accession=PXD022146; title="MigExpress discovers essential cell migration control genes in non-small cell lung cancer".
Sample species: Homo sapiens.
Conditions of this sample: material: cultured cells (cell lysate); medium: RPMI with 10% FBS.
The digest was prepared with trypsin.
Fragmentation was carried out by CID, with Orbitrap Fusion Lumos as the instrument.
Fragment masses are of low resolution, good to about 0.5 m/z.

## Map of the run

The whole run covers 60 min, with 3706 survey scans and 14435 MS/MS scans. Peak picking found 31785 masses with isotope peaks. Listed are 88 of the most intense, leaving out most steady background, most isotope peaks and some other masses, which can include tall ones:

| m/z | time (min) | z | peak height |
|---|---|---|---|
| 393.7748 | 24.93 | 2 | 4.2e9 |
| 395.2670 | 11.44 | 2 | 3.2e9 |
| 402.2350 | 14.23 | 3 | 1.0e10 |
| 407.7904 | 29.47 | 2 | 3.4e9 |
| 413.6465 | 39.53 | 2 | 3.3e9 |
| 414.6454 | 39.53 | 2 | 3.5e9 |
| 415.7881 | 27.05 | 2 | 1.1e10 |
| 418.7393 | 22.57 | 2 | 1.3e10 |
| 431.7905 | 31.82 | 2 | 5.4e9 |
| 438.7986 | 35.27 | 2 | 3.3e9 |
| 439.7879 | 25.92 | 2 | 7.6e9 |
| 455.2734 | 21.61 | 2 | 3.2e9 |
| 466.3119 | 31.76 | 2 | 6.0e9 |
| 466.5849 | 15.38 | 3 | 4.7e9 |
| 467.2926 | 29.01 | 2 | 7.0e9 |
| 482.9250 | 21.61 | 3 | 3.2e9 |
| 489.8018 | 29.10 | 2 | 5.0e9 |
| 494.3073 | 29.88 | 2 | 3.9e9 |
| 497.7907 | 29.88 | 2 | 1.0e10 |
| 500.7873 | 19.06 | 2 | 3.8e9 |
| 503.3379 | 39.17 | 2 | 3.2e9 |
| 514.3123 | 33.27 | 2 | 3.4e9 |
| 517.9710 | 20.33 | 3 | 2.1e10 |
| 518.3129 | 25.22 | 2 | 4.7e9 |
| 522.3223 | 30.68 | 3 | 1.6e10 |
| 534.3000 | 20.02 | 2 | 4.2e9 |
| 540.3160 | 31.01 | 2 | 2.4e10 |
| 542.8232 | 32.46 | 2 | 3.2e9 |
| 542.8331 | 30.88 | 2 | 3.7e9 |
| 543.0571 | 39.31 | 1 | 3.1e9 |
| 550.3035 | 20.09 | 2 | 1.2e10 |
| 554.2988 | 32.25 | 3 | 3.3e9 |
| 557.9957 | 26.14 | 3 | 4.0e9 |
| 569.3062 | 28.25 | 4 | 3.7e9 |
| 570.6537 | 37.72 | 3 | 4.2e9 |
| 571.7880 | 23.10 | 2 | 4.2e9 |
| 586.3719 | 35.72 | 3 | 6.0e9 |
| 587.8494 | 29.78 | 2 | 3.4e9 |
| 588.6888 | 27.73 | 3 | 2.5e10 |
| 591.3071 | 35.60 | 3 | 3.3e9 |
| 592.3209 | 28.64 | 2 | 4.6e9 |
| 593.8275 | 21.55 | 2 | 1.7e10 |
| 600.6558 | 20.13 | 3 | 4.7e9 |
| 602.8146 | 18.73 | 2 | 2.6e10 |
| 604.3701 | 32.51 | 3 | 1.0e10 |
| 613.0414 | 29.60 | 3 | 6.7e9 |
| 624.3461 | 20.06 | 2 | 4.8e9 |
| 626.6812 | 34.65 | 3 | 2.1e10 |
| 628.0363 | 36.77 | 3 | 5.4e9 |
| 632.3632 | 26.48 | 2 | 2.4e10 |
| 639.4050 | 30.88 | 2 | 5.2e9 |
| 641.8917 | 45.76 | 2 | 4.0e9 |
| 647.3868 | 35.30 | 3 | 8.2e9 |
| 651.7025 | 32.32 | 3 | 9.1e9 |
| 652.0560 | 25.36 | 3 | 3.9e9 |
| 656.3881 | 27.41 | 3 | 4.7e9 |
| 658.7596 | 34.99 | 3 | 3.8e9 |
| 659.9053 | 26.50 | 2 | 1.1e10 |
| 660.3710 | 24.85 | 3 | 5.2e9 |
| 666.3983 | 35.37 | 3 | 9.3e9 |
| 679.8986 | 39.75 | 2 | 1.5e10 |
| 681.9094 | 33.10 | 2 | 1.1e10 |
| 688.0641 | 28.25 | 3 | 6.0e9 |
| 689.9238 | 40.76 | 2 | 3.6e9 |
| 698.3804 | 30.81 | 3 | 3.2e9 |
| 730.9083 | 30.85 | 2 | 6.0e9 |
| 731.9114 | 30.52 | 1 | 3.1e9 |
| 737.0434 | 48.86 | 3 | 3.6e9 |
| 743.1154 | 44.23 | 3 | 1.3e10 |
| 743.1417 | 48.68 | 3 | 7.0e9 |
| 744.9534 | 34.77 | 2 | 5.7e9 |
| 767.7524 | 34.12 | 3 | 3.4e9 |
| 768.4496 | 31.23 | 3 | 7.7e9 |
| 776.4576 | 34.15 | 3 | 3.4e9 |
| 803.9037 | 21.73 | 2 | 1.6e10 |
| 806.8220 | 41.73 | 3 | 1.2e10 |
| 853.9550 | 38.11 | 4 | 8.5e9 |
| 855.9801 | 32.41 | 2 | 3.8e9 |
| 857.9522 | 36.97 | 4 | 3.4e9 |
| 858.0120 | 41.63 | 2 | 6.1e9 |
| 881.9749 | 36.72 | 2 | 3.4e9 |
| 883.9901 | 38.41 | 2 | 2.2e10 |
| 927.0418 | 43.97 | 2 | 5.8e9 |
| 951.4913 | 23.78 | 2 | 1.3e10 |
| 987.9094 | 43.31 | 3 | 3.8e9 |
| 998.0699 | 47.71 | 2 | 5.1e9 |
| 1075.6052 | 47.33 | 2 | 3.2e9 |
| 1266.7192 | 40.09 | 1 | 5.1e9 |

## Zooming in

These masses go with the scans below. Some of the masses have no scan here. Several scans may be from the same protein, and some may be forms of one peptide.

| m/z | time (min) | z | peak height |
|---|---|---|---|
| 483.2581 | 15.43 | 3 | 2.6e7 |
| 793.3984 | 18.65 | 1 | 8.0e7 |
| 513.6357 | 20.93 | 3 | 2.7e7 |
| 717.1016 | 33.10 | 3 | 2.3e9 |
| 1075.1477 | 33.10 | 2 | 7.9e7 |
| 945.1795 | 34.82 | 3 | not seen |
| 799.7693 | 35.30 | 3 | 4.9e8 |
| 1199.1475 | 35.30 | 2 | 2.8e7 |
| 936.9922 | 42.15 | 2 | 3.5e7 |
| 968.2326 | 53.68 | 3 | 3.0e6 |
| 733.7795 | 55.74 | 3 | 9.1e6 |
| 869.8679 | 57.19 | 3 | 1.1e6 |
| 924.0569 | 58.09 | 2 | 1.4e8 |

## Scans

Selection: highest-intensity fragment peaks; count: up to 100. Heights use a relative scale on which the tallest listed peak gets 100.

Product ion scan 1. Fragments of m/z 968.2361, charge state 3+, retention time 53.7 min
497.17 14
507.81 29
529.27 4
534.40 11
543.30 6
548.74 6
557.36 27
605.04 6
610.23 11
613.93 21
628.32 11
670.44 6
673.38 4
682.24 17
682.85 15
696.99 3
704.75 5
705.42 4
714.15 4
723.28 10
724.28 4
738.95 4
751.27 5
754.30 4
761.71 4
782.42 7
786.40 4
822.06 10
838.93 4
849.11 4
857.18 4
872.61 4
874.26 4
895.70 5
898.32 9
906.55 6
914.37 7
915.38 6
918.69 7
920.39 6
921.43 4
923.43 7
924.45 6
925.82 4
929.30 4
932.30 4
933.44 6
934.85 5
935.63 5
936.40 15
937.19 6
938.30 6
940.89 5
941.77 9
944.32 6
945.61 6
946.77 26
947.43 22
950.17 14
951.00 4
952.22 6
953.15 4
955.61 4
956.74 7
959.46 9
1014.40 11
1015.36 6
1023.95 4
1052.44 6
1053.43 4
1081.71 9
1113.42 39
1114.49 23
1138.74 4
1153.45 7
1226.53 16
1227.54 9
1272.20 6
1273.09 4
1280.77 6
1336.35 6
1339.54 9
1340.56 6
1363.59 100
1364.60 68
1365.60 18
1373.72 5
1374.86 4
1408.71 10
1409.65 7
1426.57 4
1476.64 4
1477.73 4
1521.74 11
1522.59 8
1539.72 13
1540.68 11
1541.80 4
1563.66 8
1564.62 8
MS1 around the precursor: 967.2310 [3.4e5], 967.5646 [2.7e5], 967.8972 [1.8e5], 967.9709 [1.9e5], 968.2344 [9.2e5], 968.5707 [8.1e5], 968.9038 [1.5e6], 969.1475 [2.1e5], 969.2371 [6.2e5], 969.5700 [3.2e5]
Explained peaks:
497.17 y4
723.28 y6
923.43 y8
1052.44 y9
1153.45 y10
1363.59 y12
682.24 y12^2
1476.64 y13
738.95 y13^2
1563.66 y14
782.42 y14^2
838.93 y15^2
529.27 b2
628.32 b3
786.40 b5
1014.40 b8
507.81 b8^2
1113.42 b9
557.36 b9^2
1226.53 b10
613.93 b10^2
1339.54 b11
1426.57 b12
1539.72 b13
1521.74 b13-H2O
1081.71 b19-H2O^2
610.23 y5 or b3-H2O
936.40 y17-NH3^2 or y17-H2O^2
724.28 y6+i
1015.36 b8+i
1053.43 y9+i
1114.49 b9+i
1227.54 b10+i
1340.56 b11+i
1477.73 y13+i
1522.59 b13-H2O+i
1540.68 b13+i
1564.62 y14+i
Proposed peptide: [+229.1629]-LWVGTGNGVIISIPLTETVILHQGR
Est. probability: 0.99
Alternatives: nothing close
Protein: a variant or close relative of C-Jun-amino-terminal kinase-interacting protein 4 (SPAG9, O60271)

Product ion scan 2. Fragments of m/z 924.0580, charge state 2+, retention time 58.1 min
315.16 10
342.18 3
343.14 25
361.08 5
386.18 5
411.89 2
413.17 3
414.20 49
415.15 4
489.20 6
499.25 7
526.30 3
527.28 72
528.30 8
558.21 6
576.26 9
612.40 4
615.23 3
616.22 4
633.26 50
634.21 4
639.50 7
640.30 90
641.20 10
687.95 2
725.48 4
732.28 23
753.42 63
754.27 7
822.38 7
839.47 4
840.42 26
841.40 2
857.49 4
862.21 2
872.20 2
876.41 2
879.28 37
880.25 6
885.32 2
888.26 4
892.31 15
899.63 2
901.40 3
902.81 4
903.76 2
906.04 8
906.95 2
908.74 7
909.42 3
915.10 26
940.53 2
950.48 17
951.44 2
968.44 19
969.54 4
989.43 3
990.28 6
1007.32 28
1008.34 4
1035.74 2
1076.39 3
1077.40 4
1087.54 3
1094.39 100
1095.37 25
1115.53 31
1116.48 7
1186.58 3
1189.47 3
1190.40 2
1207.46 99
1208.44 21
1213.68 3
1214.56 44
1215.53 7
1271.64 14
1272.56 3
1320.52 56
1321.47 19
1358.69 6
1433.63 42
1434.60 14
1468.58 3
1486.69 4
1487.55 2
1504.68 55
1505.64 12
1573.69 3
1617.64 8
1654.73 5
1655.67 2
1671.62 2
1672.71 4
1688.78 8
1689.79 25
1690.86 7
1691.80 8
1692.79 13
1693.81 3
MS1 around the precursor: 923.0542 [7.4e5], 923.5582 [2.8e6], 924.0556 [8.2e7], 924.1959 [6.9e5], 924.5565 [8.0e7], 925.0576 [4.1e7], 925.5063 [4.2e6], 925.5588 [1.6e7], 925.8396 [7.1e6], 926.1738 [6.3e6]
Explained peaks:
361.08 y3
489.20 y4
576.26 y5
633.26 y6
732.28 y7
879.28 y8
1007.32 y9
1094.39 y10
1207.46 y11
1320.52 y12
1433.63 y13
1504.68 y14
343.14 b1
414.20 b2
527.28 b3
640.30 b4
753.42 b5
840.42 b6
968.44 b7
1115.53 b8
1214.56 b9
1271.64 b10
1358.69 b11
1573.69 b13
1672.71 b14
558.21 y5-H2O
615.23 y6-H2O
616.22 y6-NH3
862.21 y8-NH3
989.43 y9-H2O
990.28 y9-NH3
1076.39 y10-H2O
1077.40 y10-NH3
1189.47 y11-H2O
822.38 b6-H2O
950.48 b7-H2O
1654.73 b14-H2O
315.16 a1
386.18 a2
499.25 a3
612.40 a4
725.48 a5
1087.54 a8
1186.58 a9
915.10 prec-H2O^2
415.15 b2+i
528.30 b3+i
634.21 y6+i
641.20 b4+i
754.27 b5+i
841.40 b6+i
880.25 y8+i
969.54 b7+i
1008.34 y9+i
1095.37 y10+i
1116.48 b8+i
1208.44 y11+i
1215.53 b9+i
1272.56 b10+i
1321.47 y12+i
1434.60 y13+i
1505.64 y14+i
1655.67 b14-H2O+i
Proposed peptide: [+229.1629]-LALLLSQFVGSQSVR
Est. probability: 0.99
Alternatives: nothing close
Protein: Nuclear pore complex protein Nup98-Nup96 (NUP98, P52948)

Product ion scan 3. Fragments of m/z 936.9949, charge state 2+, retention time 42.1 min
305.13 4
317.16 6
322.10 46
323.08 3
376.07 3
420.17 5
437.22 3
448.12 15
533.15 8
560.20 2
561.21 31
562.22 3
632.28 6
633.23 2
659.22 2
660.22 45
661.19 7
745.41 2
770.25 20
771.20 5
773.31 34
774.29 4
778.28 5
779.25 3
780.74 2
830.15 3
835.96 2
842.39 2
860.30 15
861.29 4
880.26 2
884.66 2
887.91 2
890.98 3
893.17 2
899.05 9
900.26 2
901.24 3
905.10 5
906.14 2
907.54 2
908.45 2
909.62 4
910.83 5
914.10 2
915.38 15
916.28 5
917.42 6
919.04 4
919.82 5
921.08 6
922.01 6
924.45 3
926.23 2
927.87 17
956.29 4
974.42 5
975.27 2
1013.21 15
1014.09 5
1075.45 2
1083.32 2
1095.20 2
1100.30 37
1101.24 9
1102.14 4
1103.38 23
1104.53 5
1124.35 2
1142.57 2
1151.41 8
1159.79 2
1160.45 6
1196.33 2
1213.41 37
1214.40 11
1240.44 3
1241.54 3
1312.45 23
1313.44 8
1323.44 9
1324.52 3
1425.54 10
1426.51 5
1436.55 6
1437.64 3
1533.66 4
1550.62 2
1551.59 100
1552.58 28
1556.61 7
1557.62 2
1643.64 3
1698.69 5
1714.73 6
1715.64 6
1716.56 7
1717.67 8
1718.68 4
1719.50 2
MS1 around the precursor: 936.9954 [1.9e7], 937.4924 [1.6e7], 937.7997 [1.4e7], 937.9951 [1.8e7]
Explained peaks:
322.10 y2
770.25 y6
899.05 y7
1013.21 y9
1100.30 y10
1213.41 y11
1312.45 y12
1425.54 y13
1556.61 y14
317.16 b1
448.12 b2
561.21 b3
660.22 b4
773.31 b5
860.30 b6
917.42 b7
974.42 b8
1103.38 b9
1160.45 b10
1323.44 b11
1436.55 b12
1551.59 b13
1698.69 b14
1083.32 y10-NH3
1196.33 y11-NH3
842.39 b6-H2O
1533.66 b13-H2O
632.28 a4
1075.45 a9
927.87 prec-H2O^2
562.22 b3+i
661.19 b4+i
771.20 y6+i
774.29 b5+i
861.29 b6+i
975.27 b8+i
1014.09 y9+i
1101.24 y10+i
1104.53 b9+i
1214.40 y11+i
1313.44 y12+i
1324.52 b11+i
1426.51 y13+i
1437.64 b12+i
1552.58 b13+i
1557.62 y14+i
Proposed peptide: [+229.1629]-SMLVISGGEGYIDFR
Est. probability: 0.99
Alternatives: nothing close
Protein: C-Jun-amino-terminal kinase-interacting protein 4 (SPAG9, O60271)

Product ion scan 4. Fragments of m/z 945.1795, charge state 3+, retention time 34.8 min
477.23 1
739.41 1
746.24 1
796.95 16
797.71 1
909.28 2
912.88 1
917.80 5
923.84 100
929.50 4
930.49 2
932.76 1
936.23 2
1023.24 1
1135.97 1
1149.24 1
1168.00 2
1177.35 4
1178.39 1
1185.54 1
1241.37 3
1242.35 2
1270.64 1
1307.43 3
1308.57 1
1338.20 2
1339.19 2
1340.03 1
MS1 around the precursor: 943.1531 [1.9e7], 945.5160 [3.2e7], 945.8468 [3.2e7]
Explained peaks:
1241.37 y11
1168.00 y23^2
796.95 b15^2
1242.35 y11+i
Proposed peptide: [+229.1629]-GLVGAVARPTGGIVDM[+15.9949]ASSTFQGIQR
Est. probability: 0.90
Alternatives: nothing close
Protein: Intermembrane lipid transfer protein VPS13C (VPS13C, Q709C8)

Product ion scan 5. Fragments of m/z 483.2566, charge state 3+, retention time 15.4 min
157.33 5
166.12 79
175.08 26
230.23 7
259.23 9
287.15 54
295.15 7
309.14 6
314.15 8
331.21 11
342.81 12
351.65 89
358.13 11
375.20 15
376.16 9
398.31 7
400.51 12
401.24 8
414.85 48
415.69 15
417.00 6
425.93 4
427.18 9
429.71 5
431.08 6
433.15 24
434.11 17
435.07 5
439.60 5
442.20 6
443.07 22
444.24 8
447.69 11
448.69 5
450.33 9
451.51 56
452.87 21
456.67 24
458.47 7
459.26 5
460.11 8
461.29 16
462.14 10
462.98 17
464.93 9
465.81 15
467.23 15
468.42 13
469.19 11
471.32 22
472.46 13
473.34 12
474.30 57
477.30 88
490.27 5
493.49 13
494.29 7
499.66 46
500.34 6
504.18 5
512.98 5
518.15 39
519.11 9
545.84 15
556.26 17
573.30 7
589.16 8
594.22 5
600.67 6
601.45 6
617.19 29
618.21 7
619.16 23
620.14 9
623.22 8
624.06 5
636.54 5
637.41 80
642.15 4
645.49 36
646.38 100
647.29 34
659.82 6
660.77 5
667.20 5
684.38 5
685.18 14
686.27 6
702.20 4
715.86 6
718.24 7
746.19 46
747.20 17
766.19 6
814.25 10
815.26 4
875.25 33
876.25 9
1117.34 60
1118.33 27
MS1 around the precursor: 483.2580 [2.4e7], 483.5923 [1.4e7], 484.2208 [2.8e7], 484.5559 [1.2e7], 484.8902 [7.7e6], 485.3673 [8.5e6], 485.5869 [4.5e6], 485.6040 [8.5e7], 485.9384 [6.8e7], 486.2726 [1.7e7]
Explained peaks:
175.08 y1
331.21 y2
166.12 y2^2
460.11 y3
573.30 y4
287.15 y4^2
702.20 y5
351.65 y5^2
465.81 y7^2
545.84 y8^2
358.13 b1
518.15 b2
617.19 b3
746.19 b4
875.25 b5
1117.34 b7
637.41 b8^2
314.15 y2-NH3
442.20 y3-H2O
443.07 y3-NH3
814.25 y6-NH3
456.67 y7-H2O^2
589.16 a3
477.30 prec-H2O^3
444.24 y3-NH3+i
519.11 b2+i
618.21 b3+i
747.20 b4+i
815.26 y6-NH3+i
876.25 b5+i
1118.33 b7+i
Proposed peptide: [+229.1629]-QC[+57.0215]VEEIERR
Est. probability: 0.99
Alternatives: nothing close
Protein: Breakpoint cluster region protein (BCR, P11274)

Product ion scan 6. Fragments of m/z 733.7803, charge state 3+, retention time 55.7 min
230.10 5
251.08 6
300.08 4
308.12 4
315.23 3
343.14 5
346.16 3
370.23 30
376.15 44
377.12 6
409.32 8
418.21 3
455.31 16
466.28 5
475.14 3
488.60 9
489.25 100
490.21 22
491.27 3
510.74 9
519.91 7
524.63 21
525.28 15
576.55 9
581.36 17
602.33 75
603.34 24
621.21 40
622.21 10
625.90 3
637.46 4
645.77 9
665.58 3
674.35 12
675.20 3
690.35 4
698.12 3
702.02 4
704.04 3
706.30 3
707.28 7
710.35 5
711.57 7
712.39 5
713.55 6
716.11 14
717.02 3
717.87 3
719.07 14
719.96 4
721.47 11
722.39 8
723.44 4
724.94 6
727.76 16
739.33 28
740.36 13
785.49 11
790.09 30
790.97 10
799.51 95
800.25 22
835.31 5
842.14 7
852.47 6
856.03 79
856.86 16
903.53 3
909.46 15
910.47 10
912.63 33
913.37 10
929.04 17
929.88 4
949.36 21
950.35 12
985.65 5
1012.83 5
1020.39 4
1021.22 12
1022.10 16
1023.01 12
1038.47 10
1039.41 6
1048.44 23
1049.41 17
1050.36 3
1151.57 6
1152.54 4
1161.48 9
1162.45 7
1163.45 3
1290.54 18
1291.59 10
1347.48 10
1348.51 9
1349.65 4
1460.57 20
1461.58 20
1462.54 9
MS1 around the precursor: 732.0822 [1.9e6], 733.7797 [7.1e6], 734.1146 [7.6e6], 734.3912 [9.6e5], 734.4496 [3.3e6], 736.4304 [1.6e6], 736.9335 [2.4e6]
Explained peaks:
376.15 y1
489.25 y2
602.33 y3
739.33 y4
370.23 y4^2
852.47 y5
909.46 y6
455.31 y6^2
1038.47 y7
519.91 y7^2
1151.57 y8
576.55 y8^2
625.90 y9^2
790.09 y12^2
929.04 y14^2
343.14 b1
621.21 b3
835.31 b5
949.36 b6
1048.44 b7
524.63 b7^2
1161.48 b8
581.36 b8^2
1290.54 b9
645.77 b9^2
1347.48 b10
674.35 b10^2
1460.57 b11
799.51 b12^2
856.03 b13^2
912.63 b14^2
510.74 y7-H2O^2
706.30 a4
727.76 prec-H2O^3
377.12 y1+i
490.21 y2+i
603.34 y3+i
622.21 b3+i
740.36 y4+i
910.47 y6+i
950.35 b6+i
1039.41 y7+i
1049.41 b7+i
1152.54 y8+i
1162.45 b8+i
1291.59 b9+i
1348.51 b10+i
1461.58 b11+i
Proposed peptide: [+229.1629]-IYDITNVLEGIHLIK[+229.1629]
Est. probability: 0.99
Alternatives: nothing close
Protein: Transcription factor E2F3 (E2F3, O00716)

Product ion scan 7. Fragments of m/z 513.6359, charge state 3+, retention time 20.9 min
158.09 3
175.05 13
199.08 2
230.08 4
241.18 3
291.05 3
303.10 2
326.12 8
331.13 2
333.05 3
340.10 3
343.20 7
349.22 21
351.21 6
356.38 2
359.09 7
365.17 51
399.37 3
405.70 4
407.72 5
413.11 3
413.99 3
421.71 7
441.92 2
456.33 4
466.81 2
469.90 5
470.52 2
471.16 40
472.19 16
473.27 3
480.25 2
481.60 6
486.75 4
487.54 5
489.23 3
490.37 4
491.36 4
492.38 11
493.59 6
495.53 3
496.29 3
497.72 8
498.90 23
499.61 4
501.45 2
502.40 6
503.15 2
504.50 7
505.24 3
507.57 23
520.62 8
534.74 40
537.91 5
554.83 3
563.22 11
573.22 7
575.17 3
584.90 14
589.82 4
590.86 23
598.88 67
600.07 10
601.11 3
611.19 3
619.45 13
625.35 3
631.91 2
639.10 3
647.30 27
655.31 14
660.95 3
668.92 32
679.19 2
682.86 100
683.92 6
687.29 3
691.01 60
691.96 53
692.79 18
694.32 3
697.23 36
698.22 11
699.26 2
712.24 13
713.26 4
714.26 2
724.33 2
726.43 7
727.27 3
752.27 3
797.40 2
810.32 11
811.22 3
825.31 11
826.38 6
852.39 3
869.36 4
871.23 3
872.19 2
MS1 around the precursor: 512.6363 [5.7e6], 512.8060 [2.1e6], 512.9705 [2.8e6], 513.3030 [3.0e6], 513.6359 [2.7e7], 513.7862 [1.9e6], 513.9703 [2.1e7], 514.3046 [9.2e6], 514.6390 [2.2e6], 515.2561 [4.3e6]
Explained peaks:
175.05 y1
343.20 y3
471.16 y5
697.23 y7
349.22 y7^2
810.32 y8
590.86 y11^2
359.09 b1
573.22 b3
365.17 b4^2
563.22 b8^2
598.88 b9^2
647.30 b10^2
682.86 b11^2
326.12 y3-NH3
712.24 b4-NH3
331.13 a1
534.74 b7^2 or y10^2
507.57 prec-H2O^3
698.22 y7+i
713.26 b4-NH3+i
811.22 y8+i
Proposed peptide: [+229.1629]-ELTRLPEGAPAR
Est. probability: 0.99
Alternatives: nothing close
Protein: Kelch repeat and BTB domain-containing protein 11 (KBTBD11, O94819)

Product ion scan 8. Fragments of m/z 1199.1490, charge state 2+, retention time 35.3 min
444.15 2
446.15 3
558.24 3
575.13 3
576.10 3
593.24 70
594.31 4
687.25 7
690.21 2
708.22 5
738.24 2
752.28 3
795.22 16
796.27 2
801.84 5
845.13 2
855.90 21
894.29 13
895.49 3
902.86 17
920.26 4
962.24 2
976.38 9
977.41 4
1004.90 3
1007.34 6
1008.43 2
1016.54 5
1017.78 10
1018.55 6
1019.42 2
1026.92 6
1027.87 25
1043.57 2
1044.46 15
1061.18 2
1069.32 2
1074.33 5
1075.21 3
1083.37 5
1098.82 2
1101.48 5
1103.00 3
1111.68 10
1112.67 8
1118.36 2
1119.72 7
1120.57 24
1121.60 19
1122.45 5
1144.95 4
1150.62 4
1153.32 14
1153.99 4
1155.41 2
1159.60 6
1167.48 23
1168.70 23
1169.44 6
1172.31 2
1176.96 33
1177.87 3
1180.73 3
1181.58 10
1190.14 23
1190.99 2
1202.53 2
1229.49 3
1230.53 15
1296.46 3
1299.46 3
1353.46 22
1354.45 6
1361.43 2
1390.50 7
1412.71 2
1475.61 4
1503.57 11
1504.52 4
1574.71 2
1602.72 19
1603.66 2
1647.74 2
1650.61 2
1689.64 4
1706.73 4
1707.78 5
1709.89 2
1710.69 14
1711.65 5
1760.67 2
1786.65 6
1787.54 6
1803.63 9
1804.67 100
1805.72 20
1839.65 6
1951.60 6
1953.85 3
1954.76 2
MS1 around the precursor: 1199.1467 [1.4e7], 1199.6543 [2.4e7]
Explained peaks:
446.15 y4
593.24 y5
708.22 y6
795.22 y7
894.29 y8
1007.34 y9
1167.48 y10
1296.46 y11
1353.46 y12
1710.69 y13
855.90 y13^2
1953.85 y15
1027.87 y16^2
444.15 b2
558.24 b3
687.25 b4
1044.46 b5
1101.48 b6
1230.53 b7
1390.50 b8
1503.57 b9
1602.72 b10
1689.64 b11
1804.67 b12
902.86 b12^2
976.38 b13^2
690.21 y6-H2O
1016.54 a5
1202.53 a7
1574.71 a10
1190.14 prec-H2O^2
594.31 y5+i
796.27 y7+i
895.49 y8+i
1008.43 y9+i
1354.45 y12+i
1504.52 b9+i
1603.66 b10+i
1711.65 y13+i
1805.72 b12+i
1954.76 y15+i
Proposed peptide: [+229.1629]-ITNEK[+229.1629]GEC[+57.0215]IVSDFTIGR
Est. probability: 0.99
Alternatives: nothing close
Protein: Nuclear pore complex protein Nup98-Nup96 (NUP98, P52948)

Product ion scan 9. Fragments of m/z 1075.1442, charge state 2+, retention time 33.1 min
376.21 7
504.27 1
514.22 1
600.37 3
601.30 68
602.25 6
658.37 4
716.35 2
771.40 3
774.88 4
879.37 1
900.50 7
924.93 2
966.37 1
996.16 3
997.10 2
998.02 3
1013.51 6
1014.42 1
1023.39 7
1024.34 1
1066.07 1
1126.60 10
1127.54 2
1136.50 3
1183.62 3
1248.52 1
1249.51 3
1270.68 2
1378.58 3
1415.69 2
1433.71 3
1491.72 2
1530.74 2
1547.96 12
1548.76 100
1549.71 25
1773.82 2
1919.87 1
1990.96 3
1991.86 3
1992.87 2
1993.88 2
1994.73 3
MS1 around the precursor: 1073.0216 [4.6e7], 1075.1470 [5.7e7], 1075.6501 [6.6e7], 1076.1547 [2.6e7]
Explained peaks:
376.21 y1
504.27 y2
601.30 y3
716.35 y4
879.37 y5
966.37 y6
1023.39 y7
1136.50 y8
1249.51 y9
1378.58 y10
1491.72 y11
924.93 y12^2
658.37 b2
771.40 b3
900.50 b4
1013.51 b5
1126.60 b6
1183.62 b7
1270.68 b8
1433.71 b9
1548.76 b10
774.88 b10^2
1773.82 b12
1415.69 b9-H2O
1530.74 b10-H2O
602.25 y3+i
1014.42 b5+i
1024.34 y7+i
1127.54 b6+i
1549.71 b10+i
Proposed peptide: [+229.1629]-AK[+229.1629]IELLGSYDPQK[+229.1629]
Est. probability: 0.90
Alternatives: nothing close
Protein: Low molecular weight phosphotyrosine protein phosphatase (ACP1, P24666)

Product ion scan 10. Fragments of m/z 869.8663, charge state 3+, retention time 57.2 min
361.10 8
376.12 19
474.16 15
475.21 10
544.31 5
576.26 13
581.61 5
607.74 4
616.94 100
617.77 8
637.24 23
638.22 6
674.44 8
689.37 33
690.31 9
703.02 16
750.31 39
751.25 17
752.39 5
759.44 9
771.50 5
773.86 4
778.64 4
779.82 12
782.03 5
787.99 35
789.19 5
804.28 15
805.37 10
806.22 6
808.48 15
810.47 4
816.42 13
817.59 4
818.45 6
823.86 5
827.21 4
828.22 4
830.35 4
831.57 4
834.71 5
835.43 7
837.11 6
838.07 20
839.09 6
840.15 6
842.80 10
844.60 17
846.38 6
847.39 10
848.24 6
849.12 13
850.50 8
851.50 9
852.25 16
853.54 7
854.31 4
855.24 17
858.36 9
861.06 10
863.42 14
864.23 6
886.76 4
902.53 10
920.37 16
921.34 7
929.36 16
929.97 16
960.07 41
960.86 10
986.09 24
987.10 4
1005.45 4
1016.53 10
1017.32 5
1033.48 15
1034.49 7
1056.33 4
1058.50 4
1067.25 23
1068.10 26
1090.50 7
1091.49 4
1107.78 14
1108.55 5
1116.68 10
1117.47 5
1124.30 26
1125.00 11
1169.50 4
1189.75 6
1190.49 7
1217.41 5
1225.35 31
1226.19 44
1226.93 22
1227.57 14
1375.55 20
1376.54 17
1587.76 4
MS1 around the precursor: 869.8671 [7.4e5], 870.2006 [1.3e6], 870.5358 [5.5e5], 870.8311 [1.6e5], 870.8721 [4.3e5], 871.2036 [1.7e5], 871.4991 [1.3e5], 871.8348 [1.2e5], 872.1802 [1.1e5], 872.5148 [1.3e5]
Explained peaks:
376.12 y1
475.21 y2
576.26 y3
689.37 y4
804.28 y5
616.94 y7^2
674.44 y8^2
703.02 y9^2
759.44 y10^2
787.99 y11^2
844.60 y12^2
929.36 y14^2
986.09 y15^2
1068.10 y16^2
1124.30 y17^2
361.10 b1
474.16 b2
637.24 b3
750.31 b4
863.42 b5
920.37 b6
1033.48 b7
1090.50 b8
1375.55 b11
902.53 b13^2
960.07 b14^2
1016.53 b15^2
1067.25 b16^2
1116.68 b17^2
1107.78 b17-H2O^2
638.22 b3+i
690.31 y4+i
751.25 b4+i
864.23 b5+i
921.34 b6+i
1034.49 b7+i
1091.49 b8+i
1376.54 b11+i
Proposed peptide: [+229.1629]-MLYLIGLGLGDAK[+229.1629]DITVK[+229.1629]
Est. probability: 0.99
Alternatives: nothing close
Protein: Diphthine methyl ester synthase (DPH5, Q9H2P9)

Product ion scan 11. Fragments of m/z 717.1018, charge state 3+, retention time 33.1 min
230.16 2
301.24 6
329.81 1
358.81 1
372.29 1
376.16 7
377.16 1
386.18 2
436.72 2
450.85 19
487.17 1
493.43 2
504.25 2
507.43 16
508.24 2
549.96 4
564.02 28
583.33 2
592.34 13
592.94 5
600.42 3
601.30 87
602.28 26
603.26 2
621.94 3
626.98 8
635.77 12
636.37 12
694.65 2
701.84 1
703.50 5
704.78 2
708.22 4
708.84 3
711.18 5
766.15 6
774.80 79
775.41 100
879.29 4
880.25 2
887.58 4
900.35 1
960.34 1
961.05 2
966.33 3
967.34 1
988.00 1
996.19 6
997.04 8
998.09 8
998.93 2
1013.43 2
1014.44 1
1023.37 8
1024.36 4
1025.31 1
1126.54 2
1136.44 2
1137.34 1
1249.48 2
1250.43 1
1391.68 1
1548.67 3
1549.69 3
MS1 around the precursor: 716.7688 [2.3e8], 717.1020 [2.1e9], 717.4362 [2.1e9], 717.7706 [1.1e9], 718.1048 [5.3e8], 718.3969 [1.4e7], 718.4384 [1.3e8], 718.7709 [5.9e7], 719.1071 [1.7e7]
Same neutral mass as scan 9, in a different charge state and at about the same time. Recurring here: that scan's y1, y2, y3, y5, y6, y7, y8 and y9.
Explained peaks:
376.16 y1
504.25 y2
601.30 y3
879.29 y5
966.33 y6
1023.37 y7
1136.44 y8
1249.48 y9
450.85 b4^2
507.43 b5^2
564.02 b6^2
592.34 b7^2
635.77 b8^2
1548.67 b10
775.41 b10^2
887.58 b12^2
626.98 b8-H2O^2
711.18 prec-H2O^3
377.16 y1+i
602.28 y3+i
880.25 y5+i
967.34 y6+i
1024.36 y7+i
1137.34 y8+i
1250.43 y9+i
1549.69 b10+i
Proposed peptide: [+229.1629]-AK[+229.1629]IELLGSYDPQK[+229.1629]
Est. probability: 0.99
Alternatives: nothing close
Protein: Low molecular weight phosphotyrosine protein phosphatase (ACP1, P24666)

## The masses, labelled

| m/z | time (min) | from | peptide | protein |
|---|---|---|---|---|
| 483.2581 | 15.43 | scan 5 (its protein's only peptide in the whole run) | [+229.1629]-QC[+57.0215]VEEIERR | BCR (rests on one peptide) |
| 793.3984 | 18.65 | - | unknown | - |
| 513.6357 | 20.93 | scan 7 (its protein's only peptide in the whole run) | [+229.1629]-ELTRLPEGAPAR | KBTBD11 (rests on one peptide) |
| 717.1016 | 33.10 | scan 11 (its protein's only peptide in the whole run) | [+229.1629]-AK[+229.1629]IELLGSYDPQK[+229.1629] | ACP1 (rests on one peptide) |
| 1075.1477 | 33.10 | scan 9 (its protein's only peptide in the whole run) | [+229.1629]-AK[+229.1629]IELLGSYDPQK[+229.1629] | ACP1 (rests on one peptide) |
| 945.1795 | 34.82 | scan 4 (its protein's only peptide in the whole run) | [+229.1629]-GLVGAVARPTGGIVDM[+15.9949]ASSTFQGIQR | VPS13C (rests on one peptide) |
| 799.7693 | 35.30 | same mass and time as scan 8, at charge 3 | [+229.1629]-ITNEK[+229.1629]GEC[+57.0215]IVSDFTIGR | NUP98 |
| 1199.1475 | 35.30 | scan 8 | [+229.1629]-ITNEK[+229.1629]GEC[+57.0215]IVSDFTIGR | NUP98 |
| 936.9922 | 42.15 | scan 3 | [+229.1629]-SMLVISGGEGYIDFR | SPAG9 |
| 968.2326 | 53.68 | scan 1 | [+229.1629]-LWVGTGNGVIISIPLTETVILHQGR | a variant or close relative of SPAG9 |
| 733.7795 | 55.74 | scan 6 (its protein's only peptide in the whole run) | [+229.1629]-IYDITNVLEGIHLIK[+229.1629] | E2F3 (rests on one peptide) |
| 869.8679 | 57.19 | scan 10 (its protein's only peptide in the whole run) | [+229.1629]-MLYLIGLGLGDAK[+229.1629]DITVK[+229.1629] | DPH5 (rests on one peptide) |
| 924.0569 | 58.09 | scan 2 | [+229.1629]-LALLLSQFVGSQSVR | NUP98 |

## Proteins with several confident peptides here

- Scans 1 and 3: 2 peptides of C-Jun-amino-terminal kinase-interacting protein 4 (SPAG9, O60271) or of its close relatives.
- Scans 2 and 8: 2 peptides of Nuclear pore complex protein Nup98-Nup96 (NUP98, P52948). These scans cover residues 753-769 and 1358-1372 of its 1817 residues.